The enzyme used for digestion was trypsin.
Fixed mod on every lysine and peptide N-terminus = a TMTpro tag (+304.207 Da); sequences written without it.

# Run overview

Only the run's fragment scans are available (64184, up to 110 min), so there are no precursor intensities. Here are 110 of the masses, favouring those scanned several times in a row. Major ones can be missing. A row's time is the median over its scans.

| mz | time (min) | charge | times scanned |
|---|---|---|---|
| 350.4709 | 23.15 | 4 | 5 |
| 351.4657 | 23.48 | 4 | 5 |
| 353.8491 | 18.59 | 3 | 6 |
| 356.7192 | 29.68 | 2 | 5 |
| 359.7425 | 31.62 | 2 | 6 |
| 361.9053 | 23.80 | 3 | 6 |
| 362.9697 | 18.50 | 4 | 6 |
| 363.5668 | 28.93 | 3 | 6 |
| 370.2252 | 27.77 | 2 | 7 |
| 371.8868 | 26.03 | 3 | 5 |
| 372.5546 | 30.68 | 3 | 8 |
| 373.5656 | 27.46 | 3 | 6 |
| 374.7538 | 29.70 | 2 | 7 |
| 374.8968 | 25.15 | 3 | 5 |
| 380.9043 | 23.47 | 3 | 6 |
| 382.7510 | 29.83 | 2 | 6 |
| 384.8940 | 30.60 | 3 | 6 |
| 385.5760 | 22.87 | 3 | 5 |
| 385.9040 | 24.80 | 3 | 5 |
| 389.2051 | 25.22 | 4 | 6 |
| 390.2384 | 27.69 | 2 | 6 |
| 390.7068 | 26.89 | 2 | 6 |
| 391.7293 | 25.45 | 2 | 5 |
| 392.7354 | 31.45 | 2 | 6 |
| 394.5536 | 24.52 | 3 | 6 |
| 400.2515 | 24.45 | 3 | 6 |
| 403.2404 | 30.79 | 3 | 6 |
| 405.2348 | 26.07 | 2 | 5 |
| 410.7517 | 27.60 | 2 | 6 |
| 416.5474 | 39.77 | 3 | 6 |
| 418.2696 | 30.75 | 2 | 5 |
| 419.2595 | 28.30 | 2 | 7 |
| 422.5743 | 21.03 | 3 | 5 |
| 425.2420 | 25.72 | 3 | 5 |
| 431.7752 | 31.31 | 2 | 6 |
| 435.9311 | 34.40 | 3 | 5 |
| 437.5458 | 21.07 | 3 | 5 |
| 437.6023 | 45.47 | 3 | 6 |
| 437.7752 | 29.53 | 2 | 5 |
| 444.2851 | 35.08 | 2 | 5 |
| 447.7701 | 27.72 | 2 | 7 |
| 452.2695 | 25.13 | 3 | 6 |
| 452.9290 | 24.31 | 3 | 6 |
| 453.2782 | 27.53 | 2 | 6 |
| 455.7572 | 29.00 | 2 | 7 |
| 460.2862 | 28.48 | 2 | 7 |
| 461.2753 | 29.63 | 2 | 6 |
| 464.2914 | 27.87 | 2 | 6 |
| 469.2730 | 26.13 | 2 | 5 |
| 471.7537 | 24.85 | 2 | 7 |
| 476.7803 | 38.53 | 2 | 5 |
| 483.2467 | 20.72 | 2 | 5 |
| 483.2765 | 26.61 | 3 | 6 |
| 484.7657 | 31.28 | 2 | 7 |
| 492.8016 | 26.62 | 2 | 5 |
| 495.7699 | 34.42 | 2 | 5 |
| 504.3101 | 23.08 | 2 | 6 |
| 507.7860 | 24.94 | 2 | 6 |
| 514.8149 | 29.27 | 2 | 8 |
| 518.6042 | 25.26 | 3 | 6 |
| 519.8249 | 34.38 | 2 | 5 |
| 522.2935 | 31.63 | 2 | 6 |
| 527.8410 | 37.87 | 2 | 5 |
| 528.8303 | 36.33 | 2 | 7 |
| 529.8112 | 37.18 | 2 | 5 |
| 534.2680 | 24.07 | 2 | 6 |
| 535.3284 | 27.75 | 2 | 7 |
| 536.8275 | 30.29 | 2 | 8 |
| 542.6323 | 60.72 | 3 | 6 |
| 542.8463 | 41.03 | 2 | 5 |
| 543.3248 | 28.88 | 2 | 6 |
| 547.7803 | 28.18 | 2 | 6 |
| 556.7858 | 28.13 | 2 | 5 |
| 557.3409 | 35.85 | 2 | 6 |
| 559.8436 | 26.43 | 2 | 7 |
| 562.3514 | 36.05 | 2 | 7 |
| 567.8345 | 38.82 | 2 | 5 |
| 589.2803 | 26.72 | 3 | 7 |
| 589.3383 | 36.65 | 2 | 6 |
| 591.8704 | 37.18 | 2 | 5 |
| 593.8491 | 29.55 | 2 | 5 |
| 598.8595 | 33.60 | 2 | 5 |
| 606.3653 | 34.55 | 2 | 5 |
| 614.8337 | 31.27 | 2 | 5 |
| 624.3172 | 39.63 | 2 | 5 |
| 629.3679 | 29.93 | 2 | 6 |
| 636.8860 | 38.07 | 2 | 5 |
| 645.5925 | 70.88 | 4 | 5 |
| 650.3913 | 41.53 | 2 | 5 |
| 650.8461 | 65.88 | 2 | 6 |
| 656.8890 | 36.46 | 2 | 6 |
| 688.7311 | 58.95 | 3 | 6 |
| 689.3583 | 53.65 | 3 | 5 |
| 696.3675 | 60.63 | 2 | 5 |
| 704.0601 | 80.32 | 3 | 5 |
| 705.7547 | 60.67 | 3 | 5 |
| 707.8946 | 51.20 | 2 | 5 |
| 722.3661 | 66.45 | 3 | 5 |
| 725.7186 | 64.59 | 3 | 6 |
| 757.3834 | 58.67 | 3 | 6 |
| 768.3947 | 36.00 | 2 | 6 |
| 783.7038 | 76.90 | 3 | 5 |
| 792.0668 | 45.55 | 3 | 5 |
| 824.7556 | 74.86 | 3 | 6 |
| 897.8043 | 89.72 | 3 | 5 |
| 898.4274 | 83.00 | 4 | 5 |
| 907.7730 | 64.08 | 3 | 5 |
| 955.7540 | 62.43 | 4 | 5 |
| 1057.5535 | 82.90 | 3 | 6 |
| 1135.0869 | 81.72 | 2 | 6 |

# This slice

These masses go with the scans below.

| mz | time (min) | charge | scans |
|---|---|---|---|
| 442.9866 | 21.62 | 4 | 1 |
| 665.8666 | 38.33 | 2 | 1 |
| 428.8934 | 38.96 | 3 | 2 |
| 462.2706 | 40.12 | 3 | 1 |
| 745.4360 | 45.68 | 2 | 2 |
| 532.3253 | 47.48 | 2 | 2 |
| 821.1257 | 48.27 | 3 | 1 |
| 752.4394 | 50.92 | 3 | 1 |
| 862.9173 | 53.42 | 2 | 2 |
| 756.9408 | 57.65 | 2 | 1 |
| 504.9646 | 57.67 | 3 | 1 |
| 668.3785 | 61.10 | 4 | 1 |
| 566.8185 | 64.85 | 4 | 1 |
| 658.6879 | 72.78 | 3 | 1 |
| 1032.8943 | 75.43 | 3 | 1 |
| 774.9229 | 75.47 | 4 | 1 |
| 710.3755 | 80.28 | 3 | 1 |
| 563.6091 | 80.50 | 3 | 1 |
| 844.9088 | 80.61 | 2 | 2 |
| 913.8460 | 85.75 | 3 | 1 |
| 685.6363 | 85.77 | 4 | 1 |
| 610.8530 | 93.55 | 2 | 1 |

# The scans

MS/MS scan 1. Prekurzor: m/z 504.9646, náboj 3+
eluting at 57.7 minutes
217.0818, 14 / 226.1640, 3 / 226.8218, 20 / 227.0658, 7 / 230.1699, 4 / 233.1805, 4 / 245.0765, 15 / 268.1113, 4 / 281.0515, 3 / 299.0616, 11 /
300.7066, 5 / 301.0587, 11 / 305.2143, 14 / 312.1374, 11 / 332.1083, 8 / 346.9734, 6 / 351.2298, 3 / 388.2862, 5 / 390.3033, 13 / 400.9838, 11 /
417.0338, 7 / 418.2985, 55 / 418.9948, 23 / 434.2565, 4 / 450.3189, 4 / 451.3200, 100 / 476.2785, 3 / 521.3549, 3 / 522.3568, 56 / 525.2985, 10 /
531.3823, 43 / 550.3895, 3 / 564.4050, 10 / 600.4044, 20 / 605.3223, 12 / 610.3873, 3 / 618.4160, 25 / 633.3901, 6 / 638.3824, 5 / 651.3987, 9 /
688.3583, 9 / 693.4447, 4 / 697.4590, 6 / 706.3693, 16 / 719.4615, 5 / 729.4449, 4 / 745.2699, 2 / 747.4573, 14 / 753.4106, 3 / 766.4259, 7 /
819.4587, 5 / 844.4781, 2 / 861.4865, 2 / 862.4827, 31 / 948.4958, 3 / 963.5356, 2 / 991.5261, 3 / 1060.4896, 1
Leading candidate: ILSEDEAK 0.99
Fragment ions: 217.0818 -> int. SE, 226.1640 -> y1^2+, 227.0658 -> int. ED-H2O, 245.0765 -> int. ED, 305.2143 -> whole tag, 332.1083 -> int. SED, 390.3033 -> a1, 418.2985 -> b1, 451.3200 -> y1, 522.3568 -> y2, 531.3823 -> b2, 600.4044 -> b3-H2O, 618.4160 -> b3, 633.3901 -> y3-H2O, 651.3987 -> y3, 719.4615 -> a4, 729.4449 -> b4-H2O, 747.4573 -> b4, 766.4259 -> y4, 844.4781 -> b5-H2O, 862.4827 -> b5, 963.5356 -> a6, 991.5261 -> b6

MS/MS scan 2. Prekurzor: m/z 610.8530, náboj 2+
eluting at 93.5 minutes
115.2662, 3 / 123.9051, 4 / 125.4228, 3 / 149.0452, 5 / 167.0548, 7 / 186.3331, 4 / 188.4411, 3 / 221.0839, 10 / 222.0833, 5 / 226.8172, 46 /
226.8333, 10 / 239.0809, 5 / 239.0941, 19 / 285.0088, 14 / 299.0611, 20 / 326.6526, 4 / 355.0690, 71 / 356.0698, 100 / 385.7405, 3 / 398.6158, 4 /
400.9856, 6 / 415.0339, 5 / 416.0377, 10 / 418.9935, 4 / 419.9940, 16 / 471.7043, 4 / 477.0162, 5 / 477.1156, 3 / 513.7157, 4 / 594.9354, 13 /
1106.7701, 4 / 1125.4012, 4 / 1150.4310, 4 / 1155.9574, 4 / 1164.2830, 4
Leading candidate: unknown

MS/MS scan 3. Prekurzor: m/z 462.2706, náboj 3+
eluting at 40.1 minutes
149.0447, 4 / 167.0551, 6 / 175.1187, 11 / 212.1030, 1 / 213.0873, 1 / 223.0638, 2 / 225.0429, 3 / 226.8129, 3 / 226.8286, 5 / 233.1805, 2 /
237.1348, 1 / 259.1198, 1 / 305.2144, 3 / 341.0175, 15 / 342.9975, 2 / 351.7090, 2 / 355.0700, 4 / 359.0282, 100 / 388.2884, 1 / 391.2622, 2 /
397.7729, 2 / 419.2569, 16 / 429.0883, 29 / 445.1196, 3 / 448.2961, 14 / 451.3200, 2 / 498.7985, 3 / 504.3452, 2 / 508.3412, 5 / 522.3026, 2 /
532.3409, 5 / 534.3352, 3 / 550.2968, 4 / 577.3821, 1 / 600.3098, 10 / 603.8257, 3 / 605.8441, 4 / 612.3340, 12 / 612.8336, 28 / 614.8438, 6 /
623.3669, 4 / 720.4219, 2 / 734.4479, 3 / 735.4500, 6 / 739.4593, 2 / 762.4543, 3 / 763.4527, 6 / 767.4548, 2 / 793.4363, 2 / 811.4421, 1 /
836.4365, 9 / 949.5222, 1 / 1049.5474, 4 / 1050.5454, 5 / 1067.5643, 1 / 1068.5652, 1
Leading candidate: NLPRPNVDR 0.98
Fragment ions: 175.1187 -> y1, 305.2144 -> whole tag, 391.2622 -> a1, 419.2569 -> b1, 498.7985 -> b6^2+, 504.3452 -> a2, 532.3409 -> b2, 600.3098 -> y5, 605.8441 -> b8^2+, 836.4365 -> y7-NH3, 949.5222 -> y8-NH3

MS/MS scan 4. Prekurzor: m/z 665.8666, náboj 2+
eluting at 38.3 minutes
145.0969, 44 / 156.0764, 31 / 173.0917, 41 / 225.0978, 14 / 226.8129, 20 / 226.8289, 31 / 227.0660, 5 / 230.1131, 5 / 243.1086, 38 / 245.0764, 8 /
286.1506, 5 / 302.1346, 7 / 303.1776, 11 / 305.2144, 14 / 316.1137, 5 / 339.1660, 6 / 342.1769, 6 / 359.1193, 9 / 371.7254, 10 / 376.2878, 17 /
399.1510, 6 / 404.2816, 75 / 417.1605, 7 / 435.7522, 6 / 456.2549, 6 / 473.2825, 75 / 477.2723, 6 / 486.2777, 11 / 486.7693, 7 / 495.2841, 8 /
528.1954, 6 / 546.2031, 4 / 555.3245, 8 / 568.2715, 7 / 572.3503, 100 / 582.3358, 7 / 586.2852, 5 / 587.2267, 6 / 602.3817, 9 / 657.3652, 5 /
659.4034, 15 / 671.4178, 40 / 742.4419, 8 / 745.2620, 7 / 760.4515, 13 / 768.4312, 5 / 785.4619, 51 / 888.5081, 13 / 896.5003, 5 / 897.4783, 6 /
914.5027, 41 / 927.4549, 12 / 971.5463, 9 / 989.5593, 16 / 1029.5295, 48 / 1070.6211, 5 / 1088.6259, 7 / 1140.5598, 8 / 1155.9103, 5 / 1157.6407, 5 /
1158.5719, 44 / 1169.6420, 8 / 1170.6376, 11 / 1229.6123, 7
Leading candidate: VPTGTQTVSH 0.99
Fragment ions: 156.0764 -> y1, 225.0978 -> y2-H2O, 243.1086 -> y2, 305.2144 -> whole tag, 342.1769 -> y3, 376.2878 -> a1, 404.2816 -> b1, 586.2852 -> int. PTGTQT, 602.3817 -> b3, 659.4034 -> b4, 742.4419 -> b5-H2O, 760.4515 -> b5, 888.5081 -> b6, 927.4549 -> y9, 971.5463 -> b7-H2O, 989.5593 -> b7, 1070.6211 -> b8-H2O, 1088.6259 -> b8, 1157.6407 -> b9-H2O

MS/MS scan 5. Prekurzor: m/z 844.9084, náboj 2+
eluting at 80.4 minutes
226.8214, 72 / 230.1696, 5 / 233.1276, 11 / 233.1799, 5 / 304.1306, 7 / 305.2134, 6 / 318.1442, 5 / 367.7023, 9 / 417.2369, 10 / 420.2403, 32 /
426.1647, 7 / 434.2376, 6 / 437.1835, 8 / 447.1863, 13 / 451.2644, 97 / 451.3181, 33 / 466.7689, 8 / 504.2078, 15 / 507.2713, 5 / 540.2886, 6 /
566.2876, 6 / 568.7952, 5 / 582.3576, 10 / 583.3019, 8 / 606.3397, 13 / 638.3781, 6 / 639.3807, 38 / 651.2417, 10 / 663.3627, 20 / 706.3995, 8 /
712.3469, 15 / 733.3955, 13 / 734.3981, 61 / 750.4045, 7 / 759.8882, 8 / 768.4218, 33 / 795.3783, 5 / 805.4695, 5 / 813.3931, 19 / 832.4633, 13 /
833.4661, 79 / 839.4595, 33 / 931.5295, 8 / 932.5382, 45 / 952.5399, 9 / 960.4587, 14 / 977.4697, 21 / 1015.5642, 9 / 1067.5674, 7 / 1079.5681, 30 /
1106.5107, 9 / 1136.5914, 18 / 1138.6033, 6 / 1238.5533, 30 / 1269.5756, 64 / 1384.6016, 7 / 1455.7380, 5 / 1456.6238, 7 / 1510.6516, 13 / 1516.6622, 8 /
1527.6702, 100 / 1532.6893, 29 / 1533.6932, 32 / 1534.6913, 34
Leading candidate: DYETFYDYLR 0.99
Fragment ions: 305.2134 -> whole tag, 420.2403 -> b1, 426.1647 -> int. FYD, 434.2376 -> y3-NH3, 451.2644 -> y3, 566.2876 -> y4, 583.3019 -> b2, 712.3469 -> b3, 795.3783 -> b4-H2O, 813.3931 -> b4, 960.4587 -> b5, 977.4697 -> y7, 1106.5107 -> y8, 1238.5533 -> b7, 1269.5756 -> y9
Probable co-eluting peptide: DSVGAVVM[+15.9949]GPYADLAEGMK, charge 3, m/z 845.44; its peaks: 451.3181 -> y1, 507.2713 -> b2, 582.3576 -> y2, 606.3397 -> b3, 639.3807 -> y3, 663.3627 -> b4, 734.3981 -> b5, 768.4218 -> y4, 833.4661 -> b6, 839.4595 -> y5, 932.5382 -> b7, 952.5399 -> y6, 1067.5674 -> y7, 1079.5681 -> b8, 1136.5914 -> b9, 1138.6033 -> y8, 1455.7380 -> y11

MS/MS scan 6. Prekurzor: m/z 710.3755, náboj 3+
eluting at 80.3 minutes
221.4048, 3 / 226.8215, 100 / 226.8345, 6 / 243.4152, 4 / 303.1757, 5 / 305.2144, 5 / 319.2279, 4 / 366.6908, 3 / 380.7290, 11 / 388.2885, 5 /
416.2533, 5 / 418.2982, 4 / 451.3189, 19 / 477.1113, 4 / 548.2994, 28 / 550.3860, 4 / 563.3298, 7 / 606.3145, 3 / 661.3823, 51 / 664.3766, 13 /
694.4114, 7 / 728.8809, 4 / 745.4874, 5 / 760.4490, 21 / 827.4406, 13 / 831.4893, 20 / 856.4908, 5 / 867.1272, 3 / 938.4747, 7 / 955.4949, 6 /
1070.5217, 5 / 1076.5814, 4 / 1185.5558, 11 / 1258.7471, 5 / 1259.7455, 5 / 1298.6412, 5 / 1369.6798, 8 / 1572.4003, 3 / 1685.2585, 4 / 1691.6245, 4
Leading candidate: GGEIVALDDQYTFLQR 0.99
Fragment ions: 303.1757 -> y2, 305.2144 -> whole tag, 416.2533 -> y3, 548.2994 -> b3, 563.3298 -> y4, 661.3823 -> b4, 664.3766 -> y5, 760.4490 -> b5, 827.4406 -> y6, 831.4893 -> b6, 938.4747 -> y7-NH3, 955.4949 -> y7, 1070.5217 -> y8, 1185.5558 -> y9, 1298.6412 -> y10, 1369.6798 -> y11

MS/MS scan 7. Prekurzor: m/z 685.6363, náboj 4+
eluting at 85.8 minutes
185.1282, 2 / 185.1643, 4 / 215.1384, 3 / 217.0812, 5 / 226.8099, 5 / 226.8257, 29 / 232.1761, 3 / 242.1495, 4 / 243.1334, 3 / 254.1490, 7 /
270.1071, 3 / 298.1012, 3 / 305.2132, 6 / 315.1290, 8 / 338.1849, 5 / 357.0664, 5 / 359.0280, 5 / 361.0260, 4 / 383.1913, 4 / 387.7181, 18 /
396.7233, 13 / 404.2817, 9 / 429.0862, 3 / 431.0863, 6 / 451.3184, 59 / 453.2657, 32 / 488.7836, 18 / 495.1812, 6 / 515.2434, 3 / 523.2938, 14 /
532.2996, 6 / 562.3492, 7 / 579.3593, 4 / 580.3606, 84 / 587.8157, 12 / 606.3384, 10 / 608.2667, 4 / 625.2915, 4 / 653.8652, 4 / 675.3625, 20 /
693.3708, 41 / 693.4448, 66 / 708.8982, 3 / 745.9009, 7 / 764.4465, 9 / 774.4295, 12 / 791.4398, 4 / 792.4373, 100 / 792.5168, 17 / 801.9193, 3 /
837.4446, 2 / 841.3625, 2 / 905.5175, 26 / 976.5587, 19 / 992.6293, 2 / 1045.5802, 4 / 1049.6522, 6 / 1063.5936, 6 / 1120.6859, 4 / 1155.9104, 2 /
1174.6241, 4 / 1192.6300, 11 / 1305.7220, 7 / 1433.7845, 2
Leading candidate: VSDSVLASEIQGEAGSLVIEK 0.99
Fragment ions: 185.1282 -> int. LA, 215.1384 -> int. EI-CO, 217.0812 -> int. SE, 242.1495 -> int. IQ, 243.1334 -> int. EI, 305.2132 -> whole tag, 315.1290 -> int. QGE, 404.2817 -> b1, 451.3184 -> y1, 562.3492 -> y2-H2O, 580.3606 -> y2, 606.3384 -> b3, 675.3625 -> b4-H2O, 693.3708 -> b4, 693.4448 -> y3, 708.8982 -> y11-H2O^2+, 764.4465 -> a5, 774.4295 -> b5-H2O, 792.4373 -> b5, 792.5168 -> y4, 905.5175 -> b6, 976.5587 -> b7, 992.6293 -> y6, 1045.5802 -> b8-H2O, 1049.6522 -> y7, 1063.5936 -> b8, 1120.6859 -> y8, 1174.6241 -> b9-H2O, 1192.6300 -> b9, 1305.7220 -> b10, 1433.7845 -> b11

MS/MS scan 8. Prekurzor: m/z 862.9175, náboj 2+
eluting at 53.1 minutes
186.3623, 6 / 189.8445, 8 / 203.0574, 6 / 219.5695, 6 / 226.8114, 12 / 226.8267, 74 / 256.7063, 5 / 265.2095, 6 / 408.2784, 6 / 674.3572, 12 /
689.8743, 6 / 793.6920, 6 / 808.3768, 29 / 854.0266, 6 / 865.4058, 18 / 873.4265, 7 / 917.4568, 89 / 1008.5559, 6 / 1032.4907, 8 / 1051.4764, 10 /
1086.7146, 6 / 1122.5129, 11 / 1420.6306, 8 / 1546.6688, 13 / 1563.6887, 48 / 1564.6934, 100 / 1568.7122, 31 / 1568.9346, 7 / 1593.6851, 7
Leading candidate: D[-18.0106]GYADGWAQAGTAR 0.30; DGYAD[-18.0106]GWAQAGTAR 0.05
Localization is not certain.
Fragment ions under the best match: 674.3572 -> y7, 808.3768 -> b5, 865.4058 -> b6, 917.4568 -> y9, 1032.4907 -> y10, 1051.4764 -> b7, 1122.5129 -> b8

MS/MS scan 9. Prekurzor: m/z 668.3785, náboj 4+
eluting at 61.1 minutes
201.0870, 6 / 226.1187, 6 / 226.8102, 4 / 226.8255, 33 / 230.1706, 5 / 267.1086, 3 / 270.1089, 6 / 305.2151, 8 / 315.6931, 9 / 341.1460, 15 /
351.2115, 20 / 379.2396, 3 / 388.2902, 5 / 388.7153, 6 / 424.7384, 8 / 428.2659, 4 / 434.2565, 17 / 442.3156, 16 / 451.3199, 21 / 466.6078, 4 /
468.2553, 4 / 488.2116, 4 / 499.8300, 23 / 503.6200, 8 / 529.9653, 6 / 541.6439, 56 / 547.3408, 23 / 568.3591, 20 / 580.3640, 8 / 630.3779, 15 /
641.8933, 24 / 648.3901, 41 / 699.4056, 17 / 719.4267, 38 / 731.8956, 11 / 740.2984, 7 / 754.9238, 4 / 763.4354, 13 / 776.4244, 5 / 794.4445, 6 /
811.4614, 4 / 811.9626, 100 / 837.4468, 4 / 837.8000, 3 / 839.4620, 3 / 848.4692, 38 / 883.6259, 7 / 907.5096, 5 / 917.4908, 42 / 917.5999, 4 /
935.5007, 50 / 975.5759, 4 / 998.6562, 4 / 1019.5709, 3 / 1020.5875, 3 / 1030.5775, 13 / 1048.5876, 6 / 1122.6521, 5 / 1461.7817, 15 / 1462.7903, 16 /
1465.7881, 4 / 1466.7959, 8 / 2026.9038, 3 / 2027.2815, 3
Leading candidate: EITAESIPQDFHDKK 0.99
Fragment ions: 201.0870 -> int. AE, 226.1187 -> int. PQ, 305.2151 -> whole tag, 341.1460 -> int. PQD, 379.2396 -> y4^3+, 428.2659 -> y5^3+, 434.2565 -> b1, 442.3156 -> y2^2+, 451.3199 -> y1, 466.6078 -> y6^3+, 488.2116 -> int. PQDF, 499.8300 -> y3^2+, 541.6439 -> y8^3+, 547.3408 -> b2, 568.3591 -> y4^2+, 630.3779 -> b3-H2O, 641.8933 -> y5^2+, 648.3901 -> b3, 699.4056 -> y6^2+, 719.4267 -> b4, 740.2984 -> int. PQDFHD, 754.9238 -> y7-NH3^2+, 763.4354 -> y7^2+, 811.9626 -> y8^2+, 848.4692 -> b5, 883.6259 -> y2, 907.5096 -> a6, 917.4908 -> b6-H2O, 935.5007 -> b6, 998.6562 -> y3, 1020.5875 -> a7, 1030.5775 -> b7-H2O, 1048.5876 -> b7

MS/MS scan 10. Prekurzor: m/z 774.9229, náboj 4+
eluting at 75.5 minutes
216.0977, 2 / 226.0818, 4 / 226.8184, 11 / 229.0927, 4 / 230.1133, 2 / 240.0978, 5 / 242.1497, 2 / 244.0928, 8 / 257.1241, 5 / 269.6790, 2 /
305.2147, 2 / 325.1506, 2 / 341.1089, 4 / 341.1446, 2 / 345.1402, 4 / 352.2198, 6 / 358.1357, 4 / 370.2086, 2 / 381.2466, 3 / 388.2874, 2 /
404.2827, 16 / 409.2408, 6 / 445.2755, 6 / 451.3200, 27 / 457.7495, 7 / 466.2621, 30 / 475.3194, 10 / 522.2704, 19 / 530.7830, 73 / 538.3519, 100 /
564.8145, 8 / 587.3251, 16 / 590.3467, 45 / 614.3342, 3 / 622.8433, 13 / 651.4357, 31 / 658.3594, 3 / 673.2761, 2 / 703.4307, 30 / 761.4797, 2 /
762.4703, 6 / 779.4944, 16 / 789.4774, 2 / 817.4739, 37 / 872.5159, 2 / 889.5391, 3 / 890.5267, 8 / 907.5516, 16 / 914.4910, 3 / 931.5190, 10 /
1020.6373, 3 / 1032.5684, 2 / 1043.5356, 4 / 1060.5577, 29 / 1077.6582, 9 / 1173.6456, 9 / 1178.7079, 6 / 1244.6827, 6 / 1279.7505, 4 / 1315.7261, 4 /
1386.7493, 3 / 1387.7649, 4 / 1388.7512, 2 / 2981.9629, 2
Leading candidate: VADLNNEIAAASSEQTTGIQQISK 0.99
Fragment ions: 216.0977 -> int. NE-CO, 226.0818 -> int. NE-H2O, 229.0927 -> int. NN, 230.1133 -> int. QT, 242.1497 -> int. IQ, 244.0928 -> int. NE, 257.1241 -> int. QQ, 269.6790 -> y2^2+, 305.2147 -> whole tag, 345.1402 -> int. SEQ, 358.1357 -> int. NNE, 370.2086 -> int. IQQ, 381.2466 -> y4-H2O^2+, 404.2827 -> b1, 445.2755 -> y5-H2O^2+, 451.3200 -> y1, 475.3194 -> b2, 538.3519 -> y2, 590.3467 -> b3, 651.4357 -> y3, 703.4307 -> b4, 761.4797 -> y4-H2O, 762.4703 -> y4-NH3, 779.4944 -> y4, 789.4774 -> a5, 817.4739 -> b5, 889.5391 -> y5-H2O, 890.5267 -> y5-NH3, 907.5516 -> y5, 914.4910 -> b6-NH3, 931.5190 -> b6, 1020.6373 -> y6, 1032.5684 -> a7, 1043.5356 -> b7-NH3, 1060.5577 -> b7, 1077.6582 -> y7, 1173.6456 -> b8, 1178.7079 -> y8, 1244.6827 -> b9, 1279.7505 -> y9, 1315.7261 -> b10, 1386.7493 -> b11

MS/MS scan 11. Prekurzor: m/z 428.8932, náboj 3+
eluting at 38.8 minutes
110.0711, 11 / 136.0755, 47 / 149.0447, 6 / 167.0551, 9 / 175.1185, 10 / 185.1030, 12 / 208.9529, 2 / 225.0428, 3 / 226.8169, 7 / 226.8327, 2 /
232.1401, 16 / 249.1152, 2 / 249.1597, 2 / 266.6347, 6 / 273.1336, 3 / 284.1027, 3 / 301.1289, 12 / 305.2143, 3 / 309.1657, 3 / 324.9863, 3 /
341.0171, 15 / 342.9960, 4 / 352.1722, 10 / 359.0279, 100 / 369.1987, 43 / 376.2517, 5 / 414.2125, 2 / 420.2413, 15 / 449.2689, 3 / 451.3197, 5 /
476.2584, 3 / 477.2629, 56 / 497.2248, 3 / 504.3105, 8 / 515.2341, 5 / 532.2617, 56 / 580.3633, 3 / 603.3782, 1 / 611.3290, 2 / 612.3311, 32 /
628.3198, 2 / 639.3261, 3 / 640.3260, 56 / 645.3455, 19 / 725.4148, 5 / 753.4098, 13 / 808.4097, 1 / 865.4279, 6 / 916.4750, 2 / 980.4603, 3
Leading candidate: N[+0.9840]GYLYHGR 0.99
Fragment ions: 110.0711 -> imm. H, 136.0755 -> imm. Y, 175.1185 -> y1, 185.1030 -> y3^2+, 232.1401 -> y2, 266.6347 -> y4^2+, 273.1336 -> int. YH-CO, 301.1289 -> int. YH, 305.2143 -> whole tag, 352.1722 -> y3-NH3, 369.1987 -> y3, 414.2125 -> int. LYH, 420.2413 -> b1, 449.2689 -> a2, 477.2629 -> b2, 515.2341 -> y4-NH3, 532.2617 -> y4, 612.3311 -> a3, 628.3198 -> y5-NH3, 640.3260 -> b3, 645.3455 -> y5, 725.4148 -> a4, 753.4098 -> b4, 808.4097 -> y6, 865.4279 -> y7, 916.4750 -> b5

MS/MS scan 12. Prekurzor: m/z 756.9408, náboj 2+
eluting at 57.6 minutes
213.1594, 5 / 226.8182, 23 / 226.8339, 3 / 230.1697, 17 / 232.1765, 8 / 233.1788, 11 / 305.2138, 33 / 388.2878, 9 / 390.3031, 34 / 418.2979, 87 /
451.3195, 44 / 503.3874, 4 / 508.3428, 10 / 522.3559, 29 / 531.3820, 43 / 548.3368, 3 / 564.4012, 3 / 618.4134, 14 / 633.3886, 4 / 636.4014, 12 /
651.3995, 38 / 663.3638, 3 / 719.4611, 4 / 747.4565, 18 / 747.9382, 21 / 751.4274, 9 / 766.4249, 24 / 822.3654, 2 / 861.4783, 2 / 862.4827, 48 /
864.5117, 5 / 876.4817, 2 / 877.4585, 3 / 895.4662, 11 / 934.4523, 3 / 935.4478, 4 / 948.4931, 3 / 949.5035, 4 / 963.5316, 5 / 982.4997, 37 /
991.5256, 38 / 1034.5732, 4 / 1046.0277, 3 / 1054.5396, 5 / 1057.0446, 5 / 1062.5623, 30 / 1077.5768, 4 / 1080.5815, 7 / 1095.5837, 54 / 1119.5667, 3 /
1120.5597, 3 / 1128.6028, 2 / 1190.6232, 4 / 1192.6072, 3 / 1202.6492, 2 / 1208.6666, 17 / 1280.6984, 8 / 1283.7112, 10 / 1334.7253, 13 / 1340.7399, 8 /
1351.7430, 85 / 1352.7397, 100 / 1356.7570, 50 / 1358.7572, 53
Same neutral mass as scan 1, at another charge and at about the same time. The peaks in common include that scan's b3, b4, b5, b6, y1, y2, y3 and y4.
Leading candidate: ILSEDEAK 0.99
Fragment ions: 305.2138 -> whole tag, 390.3031 -> a1, 418.2979 -> b1, 451.3195 -> y1, 503.3874 -> a2, 522.3559 -> y2, 531.3820 -> b2, 618.4134 -> b3, 633.3886 -> y3-H2O, 651.3995 -> y3, 719.4611 -> a4, 747.4565 -> b4, 747.9382 -> prec-H2O^2+, 766.4249 -> y4, 862.4827 -> b5, 877.4585 -> y5-H2O, 895.4662 -> y5, 963.5316 -> a6, 982.4997 -> y6, 991.5256 -> b6, 1034.5732 -> a7, 1062.5623 -> b7, 1077.5768 -> y7-H2O, 1095.5837 -> y7

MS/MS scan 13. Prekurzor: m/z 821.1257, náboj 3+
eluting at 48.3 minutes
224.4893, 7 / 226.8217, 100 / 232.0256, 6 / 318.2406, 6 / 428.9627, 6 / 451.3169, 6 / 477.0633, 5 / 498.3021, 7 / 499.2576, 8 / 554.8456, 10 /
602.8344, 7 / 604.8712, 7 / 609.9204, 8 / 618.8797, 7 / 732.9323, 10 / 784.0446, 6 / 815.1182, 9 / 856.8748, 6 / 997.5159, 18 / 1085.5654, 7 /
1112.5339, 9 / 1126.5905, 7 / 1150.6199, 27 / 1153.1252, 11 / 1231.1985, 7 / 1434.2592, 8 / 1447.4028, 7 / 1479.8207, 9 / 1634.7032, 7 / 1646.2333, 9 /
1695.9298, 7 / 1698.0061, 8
Leading candidate: KEEIQLDTHQQSQLR 0.90
Fragment ions: 498.3021 -> b3^2+, 499.2576 -> y8^2+, 554.8456 -> b4^2+, 618.8797 -> b5^2+, 732.9323 -> b7^2+, 815.1182 -> prec-H2O^3+, 997.5159 -> y8, 1112.5339 -> y9

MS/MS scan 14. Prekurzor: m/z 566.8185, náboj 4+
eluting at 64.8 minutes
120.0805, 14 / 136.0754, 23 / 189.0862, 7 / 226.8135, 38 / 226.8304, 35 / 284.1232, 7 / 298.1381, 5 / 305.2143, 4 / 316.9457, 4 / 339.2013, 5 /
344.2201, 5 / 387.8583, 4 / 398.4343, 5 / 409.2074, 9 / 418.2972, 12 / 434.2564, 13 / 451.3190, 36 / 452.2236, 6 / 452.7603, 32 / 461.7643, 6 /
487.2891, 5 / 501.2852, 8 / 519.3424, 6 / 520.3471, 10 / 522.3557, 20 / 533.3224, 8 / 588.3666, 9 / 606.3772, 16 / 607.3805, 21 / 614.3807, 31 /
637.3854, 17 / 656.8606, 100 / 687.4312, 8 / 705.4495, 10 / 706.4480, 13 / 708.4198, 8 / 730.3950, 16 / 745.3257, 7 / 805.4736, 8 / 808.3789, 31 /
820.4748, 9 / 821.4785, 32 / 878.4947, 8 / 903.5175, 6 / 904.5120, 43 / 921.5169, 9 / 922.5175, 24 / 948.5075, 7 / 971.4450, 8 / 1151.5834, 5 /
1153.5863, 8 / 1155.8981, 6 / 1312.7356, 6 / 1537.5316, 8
Leading candidate: RTDLNPPVDFPADAK 0.99
Fragment ions: 120.0805 -> imm. F, 284.1232 -> int. PAD, 305.2143 -> whole tag, 339.2013 -> b3^2+, 409.2074 -> int. PPVD, 451.3190 -> y1, 452.7603 -> b5^2+, 501.2852 -> b6^2+, 522.3557 -> y2, 637.3854 -> y3, 656.8606 -> b9^2+, 708.4198 -> y4, 730.3950 -> b10^2+, 805.4736 -> y5, 904.5120 -> b5

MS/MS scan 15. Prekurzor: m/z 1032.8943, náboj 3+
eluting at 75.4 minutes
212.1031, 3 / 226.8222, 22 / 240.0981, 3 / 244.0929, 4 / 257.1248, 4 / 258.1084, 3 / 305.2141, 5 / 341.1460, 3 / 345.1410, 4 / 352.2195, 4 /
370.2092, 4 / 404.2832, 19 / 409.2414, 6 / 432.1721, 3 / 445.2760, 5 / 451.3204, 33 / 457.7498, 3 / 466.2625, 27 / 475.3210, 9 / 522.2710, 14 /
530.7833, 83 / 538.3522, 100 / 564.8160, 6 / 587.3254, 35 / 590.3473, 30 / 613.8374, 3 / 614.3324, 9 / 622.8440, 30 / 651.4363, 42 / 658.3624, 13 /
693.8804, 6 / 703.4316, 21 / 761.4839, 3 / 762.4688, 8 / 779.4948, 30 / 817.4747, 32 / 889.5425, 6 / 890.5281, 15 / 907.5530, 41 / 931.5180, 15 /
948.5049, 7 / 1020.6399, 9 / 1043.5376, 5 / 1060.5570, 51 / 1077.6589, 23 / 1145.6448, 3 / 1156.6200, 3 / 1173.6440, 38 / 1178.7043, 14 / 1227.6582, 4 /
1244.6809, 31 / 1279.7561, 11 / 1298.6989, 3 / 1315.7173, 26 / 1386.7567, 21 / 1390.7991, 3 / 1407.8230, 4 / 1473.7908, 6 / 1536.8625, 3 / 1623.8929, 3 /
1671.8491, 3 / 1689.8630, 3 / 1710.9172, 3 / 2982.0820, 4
Same neutral mass as scan 10, at another charge and at about the same time. Recurring here: that scan's y2, y3, y4, y5, y6, y7, y8 and y9.
Leading candidate: VADLNNEIAAASSEQTTGIQQISK 0.99
Fragment ions: 240.0981 -> int. EQ-H2O, 244.0929 -> int. NE, 257.1248 -> int. QQ, 258.1084 -> int. EQ, 305.2141 -> whole tag, 345.1410 -> int. SEQ, 370.2092 -> int. IQQ, 404.2832 -> b1, 432.1721 -> int. SSEQ, 445.2760 -> y5-H2O^2+, 451.3204 -> y1, 475.3210 -> b2, 538.3522 -> y2, 590.3473 -> b3, 651.4363 -> y3, 703.4316 -> b4, 761.4839 -> y4-H2O, 762.4688 -> y4-NH3, 779.4948 -> y4, 817.4747 -> b5, 889.5425 -> y5-H2O, 890.5281 -> y5-NH3, 907.5530 -> y5, 931.5180 -> b6, 1020.6399 -> y6, 1043.5376 -> b7-NH3, 1060.5570 -> b7, 1077.6589 -> y7, 1145.6448 -> a8, 1156.6200 -> b8-NH3, 1173.6440 -> b8, 1178.7043 -> y8, 1227.6582 -> b9-NH3, 1244.6809 -> b9, 1279.7561 -> y9, 1298.6989 -> b10-NH3, 1315.7173 -> b10, 1386.7567 -> b11, 1390.7991 -> y10-NH3, 1407.8230 -> y10, 1473.7908 -> b12, 1536.8625 -> y11, 1623.8929 -> y12, 1671.8491 -> b14-H2O, 1689.8630 -> b14, 1710.9172 -> y13

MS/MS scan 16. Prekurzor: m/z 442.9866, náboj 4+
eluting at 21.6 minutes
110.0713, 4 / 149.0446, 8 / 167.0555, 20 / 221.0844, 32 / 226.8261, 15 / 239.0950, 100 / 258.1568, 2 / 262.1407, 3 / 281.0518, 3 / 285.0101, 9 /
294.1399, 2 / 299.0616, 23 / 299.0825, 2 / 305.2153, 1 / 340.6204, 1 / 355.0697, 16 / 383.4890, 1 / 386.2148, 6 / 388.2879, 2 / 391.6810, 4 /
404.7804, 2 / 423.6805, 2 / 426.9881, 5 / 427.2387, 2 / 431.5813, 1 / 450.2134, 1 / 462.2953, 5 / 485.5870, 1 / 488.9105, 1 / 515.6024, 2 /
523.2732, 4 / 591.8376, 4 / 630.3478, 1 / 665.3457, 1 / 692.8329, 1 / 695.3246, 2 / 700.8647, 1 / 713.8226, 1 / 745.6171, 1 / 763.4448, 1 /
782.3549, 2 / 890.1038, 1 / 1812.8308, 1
Leading candidate: AKDSGDHQM[+15.9949]R 0.90
Fragment ions: 110.0713 -> imm. H, 258.1568 -> y2-CH4SO, 262.1407 -> y4-CH4SO^2+, 294.1399 -> y4^2+, 305.2153 -> whole tag, 386.2148 -> y3-CH4SO, 391.6810 -> y7-CH4SO^2+, 404.7804 -> b2^2+, 423.6805 -> y7^2+, 426.9881 -> prec-CH4SO^4+, 427.2387 -> prec-CH4SO^4+ isotope, 450.2134 -> y3, 462.2953 -> b3^2+, 523.2732 -> y4-CH4SO, 591.8376 -> b6^2+, 695.3246 -> y6-CH4SO, 782.3549 -> y7-CH4SO

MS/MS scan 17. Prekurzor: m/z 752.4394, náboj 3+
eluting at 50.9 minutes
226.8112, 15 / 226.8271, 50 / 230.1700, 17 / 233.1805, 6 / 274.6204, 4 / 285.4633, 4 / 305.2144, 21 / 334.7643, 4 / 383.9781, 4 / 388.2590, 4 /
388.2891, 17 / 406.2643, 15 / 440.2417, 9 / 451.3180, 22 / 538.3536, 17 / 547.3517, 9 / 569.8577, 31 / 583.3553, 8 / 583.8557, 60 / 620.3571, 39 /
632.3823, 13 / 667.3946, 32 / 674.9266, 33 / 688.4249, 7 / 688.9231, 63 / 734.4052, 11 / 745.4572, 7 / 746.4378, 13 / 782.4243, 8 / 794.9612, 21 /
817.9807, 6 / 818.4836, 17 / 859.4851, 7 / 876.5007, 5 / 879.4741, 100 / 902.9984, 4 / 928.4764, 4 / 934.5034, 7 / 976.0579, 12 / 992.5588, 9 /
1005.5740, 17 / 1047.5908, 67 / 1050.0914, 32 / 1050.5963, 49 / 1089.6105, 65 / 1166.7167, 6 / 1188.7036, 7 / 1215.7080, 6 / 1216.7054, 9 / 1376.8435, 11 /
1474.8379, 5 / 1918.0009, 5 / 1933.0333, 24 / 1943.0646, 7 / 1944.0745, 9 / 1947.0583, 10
Leading candidate: TVDNKPLPDESK 0.99
Fragment ions: 305.2144 -> whole tag, 406.2643 -> b1, 440.2417 -> y5^2+, 451.3180 -> y1, 538.3536 -> y2, 547.3517 -> int. NK, 583.8557 -> b5^2+, 620.3571 -> b3, 632.3823 -> b6^2+, 667.3946 -> y3, 688.9231 -> b7^2+, 734.4052 -> b4, 746.4378 -> prec-H2O^3+, 782.4243 -> y4, 794.9612 -> b9^2+, 818.4836 -> y9^2+, 859.4851 -> b10^2+, 879.4741 -> y5, 902.9984 -> b11^2+, 992.5588 -> y6, 1089.6105 -> y7, 1376.8435 -> b7

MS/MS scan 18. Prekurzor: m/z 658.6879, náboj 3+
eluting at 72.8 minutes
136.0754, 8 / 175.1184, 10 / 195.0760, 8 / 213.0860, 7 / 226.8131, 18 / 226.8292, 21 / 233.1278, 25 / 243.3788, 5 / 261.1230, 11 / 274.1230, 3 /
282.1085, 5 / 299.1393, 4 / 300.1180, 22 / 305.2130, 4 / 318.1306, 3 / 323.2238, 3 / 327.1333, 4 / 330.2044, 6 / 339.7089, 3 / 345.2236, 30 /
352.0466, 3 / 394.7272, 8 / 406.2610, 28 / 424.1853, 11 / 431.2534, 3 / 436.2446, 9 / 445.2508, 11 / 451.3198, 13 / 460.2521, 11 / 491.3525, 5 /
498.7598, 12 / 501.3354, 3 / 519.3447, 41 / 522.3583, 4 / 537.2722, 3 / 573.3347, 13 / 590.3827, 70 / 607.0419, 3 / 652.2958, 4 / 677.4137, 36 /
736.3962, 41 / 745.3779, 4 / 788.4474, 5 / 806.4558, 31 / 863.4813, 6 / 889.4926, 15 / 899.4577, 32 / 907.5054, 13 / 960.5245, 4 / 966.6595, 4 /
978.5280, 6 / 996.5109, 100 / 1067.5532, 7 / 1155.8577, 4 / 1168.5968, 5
Leading candidate: TIASETAPYYLDAVR 0.80; TLASETAPYYLDAVR 0.20
The I/L forms fit the peaks equally well.
Fragment ions under the best match: 136.0754 -> imm. Y, 175.1184 -> y1, 233.1278 -> int. PY-CO, 261.1230 -> int. PY, 299.1393 -> int. YY-CO, 300.1180 -> int. SET-H2O, 305.2130 -> whole tag, 318.1306 -> int. SET, 327.1333 -> int. YY, 345.2236 -> y3, 406.2610 -> b1, 424.1853 -> int. PYY, 460.2521 -> y4, 491.3525 -> a2, 498.7598 -> y8^2+, 501.3354 -> b2-H2O, 519.3447 -> b2, 537.2722 -> int. PYYL, 573.3347 -> y5, 590.3827 -> b3, 652.2958 -> int. PYYLD, 677.4137 -> b4, 736.3962 -> y6, 788.4474 -> b5-H2O, 806.4558 -> b5, 889.4926 -> b6-H2O, 899.4577 -> y7, 907.5054 -> b6, 960.5245 -> b7-H2O, 996.5109 -> y8, 1067.5532 -> y9, 1168.5968 -> y10

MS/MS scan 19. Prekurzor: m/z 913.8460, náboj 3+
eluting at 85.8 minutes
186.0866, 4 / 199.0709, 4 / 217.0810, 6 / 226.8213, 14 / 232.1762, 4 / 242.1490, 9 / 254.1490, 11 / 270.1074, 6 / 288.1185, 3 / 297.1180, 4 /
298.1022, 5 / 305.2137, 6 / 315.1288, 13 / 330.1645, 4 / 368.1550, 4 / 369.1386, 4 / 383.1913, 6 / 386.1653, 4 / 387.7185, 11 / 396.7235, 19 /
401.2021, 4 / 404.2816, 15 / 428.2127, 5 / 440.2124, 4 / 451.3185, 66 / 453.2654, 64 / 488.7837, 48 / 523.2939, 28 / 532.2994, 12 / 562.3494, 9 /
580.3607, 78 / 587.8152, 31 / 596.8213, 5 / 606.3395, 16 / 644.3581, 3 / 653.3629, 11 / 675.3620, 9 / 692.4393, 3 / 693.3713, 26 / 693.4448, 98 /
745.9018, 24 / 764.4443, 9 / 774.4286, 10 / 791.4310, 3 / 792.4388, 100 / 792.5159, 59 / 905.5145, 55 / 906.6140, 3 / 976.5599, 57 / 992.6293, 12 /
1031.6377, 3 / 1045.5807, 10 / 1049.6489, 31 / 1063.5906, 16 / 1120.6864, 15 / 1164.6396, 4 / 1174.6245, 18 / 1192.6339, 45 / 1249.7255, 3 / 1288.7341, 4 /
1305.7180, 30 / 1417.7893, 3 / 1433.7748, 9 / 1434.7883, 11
Same neutral mass as scan 7, in a different charge state and at about the same time. Recurring here: that scan's b11, y1, y2, y3, y4, y6, y7 and y8.
Leading candidate: VSDSVLASEIQGEAGSLVIEK 0.99
Fragment ions: 186.0866 -> int. QG, 199.0709 -> int. SE-H2O, 217.0810 -> int. SE, 242.1490 -> int. IQ, 270.1074 -> int. ASE-H2O, 288.1185 -> int. ASE, 297.1180 -> int. QGE-H2O, 305.2137 -> whole tag, 315.1288 -> int. QGE, 330.1645 -> int. SEI, 386.1653 -> int. QGEA, 401.2021 -> int. LASE, 404.2816 -> b1, 428.2127 -> int. EIQG, 451.3185 -> y1, 562.3494 -> y2-H2O, 580.3607 -> y2, 606.3395 -> b3, 675.3620 -> b4-H2O, 693.3713 -> b4, 693.4448 -> y3, 764.4443 -> a5, 774.4286 -> b5-H2O, 792.4388 -> b5, 792.5159 -> y4, 905.5145 -> b6, 976.5599 -> b7, 992.6293 -> y6, 1031.6377 -> y7-H2O, 1045.5807 -> b8-H2O, 1049.6489 -> y7, 1063.5906 -> b8, 1120.6864 -> y8, 1164.6396 -> a9, 1174.6245 -> b9-H2O, 1192.6339 -> b9, 1249.7255 -> y9, 1288.7341 -> y10-H2O, 1305.7180 -> b10, 1417.7893 -> y11-NH3, 1433.7748 -> b11, 1434.7883 -> b11 isotope

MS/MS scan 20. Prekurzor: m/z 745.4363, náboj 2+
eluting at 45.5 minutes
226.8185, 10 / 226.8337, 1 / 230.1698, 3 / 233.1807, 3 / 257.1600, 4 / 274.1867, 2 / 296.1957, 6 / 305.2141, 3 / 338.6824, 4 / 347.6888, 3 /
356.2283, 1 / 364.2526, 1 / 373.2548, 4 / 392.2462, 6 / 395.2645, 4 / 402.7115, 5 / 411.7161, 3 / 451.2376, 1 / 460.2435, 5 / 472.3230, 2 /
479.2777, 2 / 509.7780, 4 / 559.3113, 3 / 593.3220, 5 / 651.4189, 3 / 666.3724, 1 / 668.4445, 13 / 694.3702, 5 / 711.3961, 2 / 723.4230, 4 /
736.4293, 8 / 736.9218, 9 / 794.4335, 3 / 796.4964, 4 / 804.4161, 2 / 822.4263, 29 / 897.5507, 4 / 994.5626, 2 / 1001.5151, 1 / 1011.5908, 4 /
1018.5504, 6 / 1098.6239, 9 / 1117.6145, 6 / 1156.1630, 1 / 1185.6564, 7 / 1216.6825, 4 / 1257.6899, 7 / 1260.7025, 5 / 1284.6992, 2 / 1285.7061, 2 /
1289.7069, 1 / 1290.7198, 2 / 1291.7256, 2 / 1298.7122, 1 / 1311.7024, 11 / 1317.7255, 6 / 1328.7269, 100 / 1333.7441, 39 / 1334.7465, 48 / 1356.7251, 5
Leading candidate: SSNTQPVVVVR 0.99
Fragment ions: 257.1600 -> y2-NH3, 274.1867 -> y2, 296.1957 -> int. PVV, 305.2141 -> whole tag, 356.2283 -> y3-NH3, 364.2526 -> a1, 373.2548 -> y3, 392.2462 -> b1, 395.2645 -> int. PVVV, 472.3230 -> y4, 479.2777 -> b2, 593.3220 -> b3, 651.4189 -> y6-NH3, 666.3724 -> a4, 668.4445 -> y6, 694.3702 -> b4, 736.4293 -> prec-H2O^2+, 736.9218 -> prec-NH3^2+, 794.4335 -> a5, 796.4964 -> y7, 804.4161 -> b5-H2O, 822.4263 -> b5, 897.5507 -> y8, 994.5626 -> y9-NH3, 1001.5151 -> b7-NH3, 1011.5908 -> y9, 1018.5504 -> b7, 1098.6239 -> y10, 1117.6145 -> b8, 1216.6825 -> b9

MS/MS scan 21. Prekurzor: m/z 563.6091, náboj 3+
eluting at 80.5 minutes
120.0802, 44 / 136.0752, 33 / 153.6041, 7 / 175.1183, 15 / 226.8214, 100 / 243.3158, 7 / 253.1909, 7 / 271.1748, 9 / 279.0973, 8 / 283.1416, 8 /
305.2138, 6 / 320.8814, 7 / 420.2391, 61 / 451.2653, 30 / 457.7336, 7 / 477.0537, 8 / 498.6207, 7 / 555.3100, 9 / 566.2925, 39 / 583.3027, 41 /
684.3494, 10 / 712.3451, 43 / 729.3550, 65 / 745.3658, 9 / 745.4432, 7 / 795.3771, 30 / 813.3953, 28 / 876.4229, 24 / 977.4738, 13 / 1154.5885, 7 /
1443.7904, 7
Same neutral mass as scan 5, in a different charge state and at about the same time. Shared peaks include that scan's b1, b2, b3, b4, y3, y4 and y7.
Leading candidate: DYETFYDYLR 0.99
Fragment ions: 120.0802 -> imm. F, 136.0752 -> imm. Y, 175.1183 -> y1, 271.1748 -> y2-NH3, 279.0973 -> int. YD, 305.2138 -> whole tag, 420.2391 -> b1, 451.2653 -> y3, 555.3100 -> a2, 566.2925 -> y4, 583.3027 -> b2, 684.3494 -> a3, 712.3451 -> b3, 729.3550 -> y5, 795.3771 -> b4-H2O, 813.3953 -> b4, 876.4229 -> y6, 977.4738 -> y7

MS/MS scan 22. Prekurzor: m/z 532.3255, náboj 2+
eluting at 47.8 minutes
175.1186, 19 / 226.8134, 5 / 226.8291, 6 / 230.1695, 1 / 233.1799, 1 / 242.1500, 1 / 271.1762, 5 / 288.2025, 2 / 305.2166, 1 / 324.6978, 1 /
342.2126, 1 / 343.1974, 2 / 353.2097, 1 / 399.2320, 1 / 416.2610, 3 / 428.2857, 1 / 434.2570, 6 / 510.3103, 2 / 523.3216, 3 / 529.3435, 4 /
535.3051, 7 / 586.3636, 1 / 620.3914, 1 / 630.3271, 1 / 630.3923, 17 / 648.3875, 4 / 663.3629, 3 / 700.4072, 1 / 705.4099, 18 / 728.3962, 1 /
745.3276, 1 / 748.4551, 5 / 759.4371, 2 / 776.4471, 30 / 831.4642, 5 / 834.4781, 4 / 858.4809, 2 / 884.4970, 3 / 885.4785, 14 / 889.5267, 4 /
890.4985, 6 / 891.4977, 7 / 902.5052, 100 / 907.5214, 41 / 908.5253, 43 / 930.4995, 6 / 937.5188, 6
Leading candidate: ETLGAIR 0.95
Fragment ions: 175.1186 -> y1, 242.1500 -> int. LGA, 271.1762 -> y2-NH3, 288.2025 -> y2, 305.2166 -> whole tag, 342.2126 -> y3-NH3, 343.1974 -> int. TLGA, 399.2320 -> y4-NH3, 416.2610 -> y4, 434.2570 -> b1, 523.3216 -> prec-H2O^2+, 529.3435 -> y5, 535.3051 -> b2, 620.3914 -> a3, 630.3923 -> y6, 648.3875 -> b3, 705.4099 -> b4, 748.4551 -> a5, 776.4471 -> b5, 889.5267 -> b6

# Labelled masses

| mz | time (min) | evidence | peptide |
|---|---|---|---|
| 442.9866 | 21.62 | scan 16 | AKDSGDHQM[+15.9949]R |
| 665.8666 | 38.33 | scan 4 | VPTGTQTVSH |
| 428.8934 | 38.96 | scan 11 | N[+0.9840]GYLYHGR |
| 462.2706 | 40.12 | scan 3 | NLPRPNVDR |
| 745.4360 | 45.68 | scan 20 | SSNTQPVVVVR |
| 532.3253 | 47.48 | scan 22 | ETLGAIR |
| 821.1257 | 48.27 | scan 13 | KEEIQLDTHQQSQLR |
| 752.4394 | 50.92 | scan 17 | TVDNKPLPDESK |
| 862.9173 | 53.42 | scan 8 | D[-18.0106]GYADGWAQAGTAR (only a guess) |
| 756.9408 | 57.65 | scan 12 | ILSEDEAK |
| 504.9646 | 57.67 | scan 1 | ILSEDEAK |
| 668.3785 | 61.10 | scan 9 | EITAESIPQDFHDKK |
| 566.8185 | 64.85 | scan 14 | RTDLNPPVDFPADAK |
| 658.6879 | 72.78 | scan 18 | TIASETAPYYLDAVR (I or L uncertain) |
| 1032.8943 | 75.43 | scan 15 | VADLNNEIAAASSEQTTGIQQISK |
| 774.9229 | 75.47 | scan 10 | VADLNNEIAAASSEQTTGIQQISK |
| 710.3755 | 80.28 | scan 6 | GGEIVALDDQYTFLQR |
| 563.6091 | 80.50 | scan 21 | DYETFYDYLR |
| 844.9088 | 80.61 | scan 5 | DYETFYDYLR |
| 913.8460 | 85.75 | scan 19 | VSDSVLASEIQGEAGSLVIEK |
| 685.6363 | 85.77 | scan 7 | VSDSVLASEIQGEAGSLVIEK |
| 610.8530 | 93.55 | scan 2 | not assigned |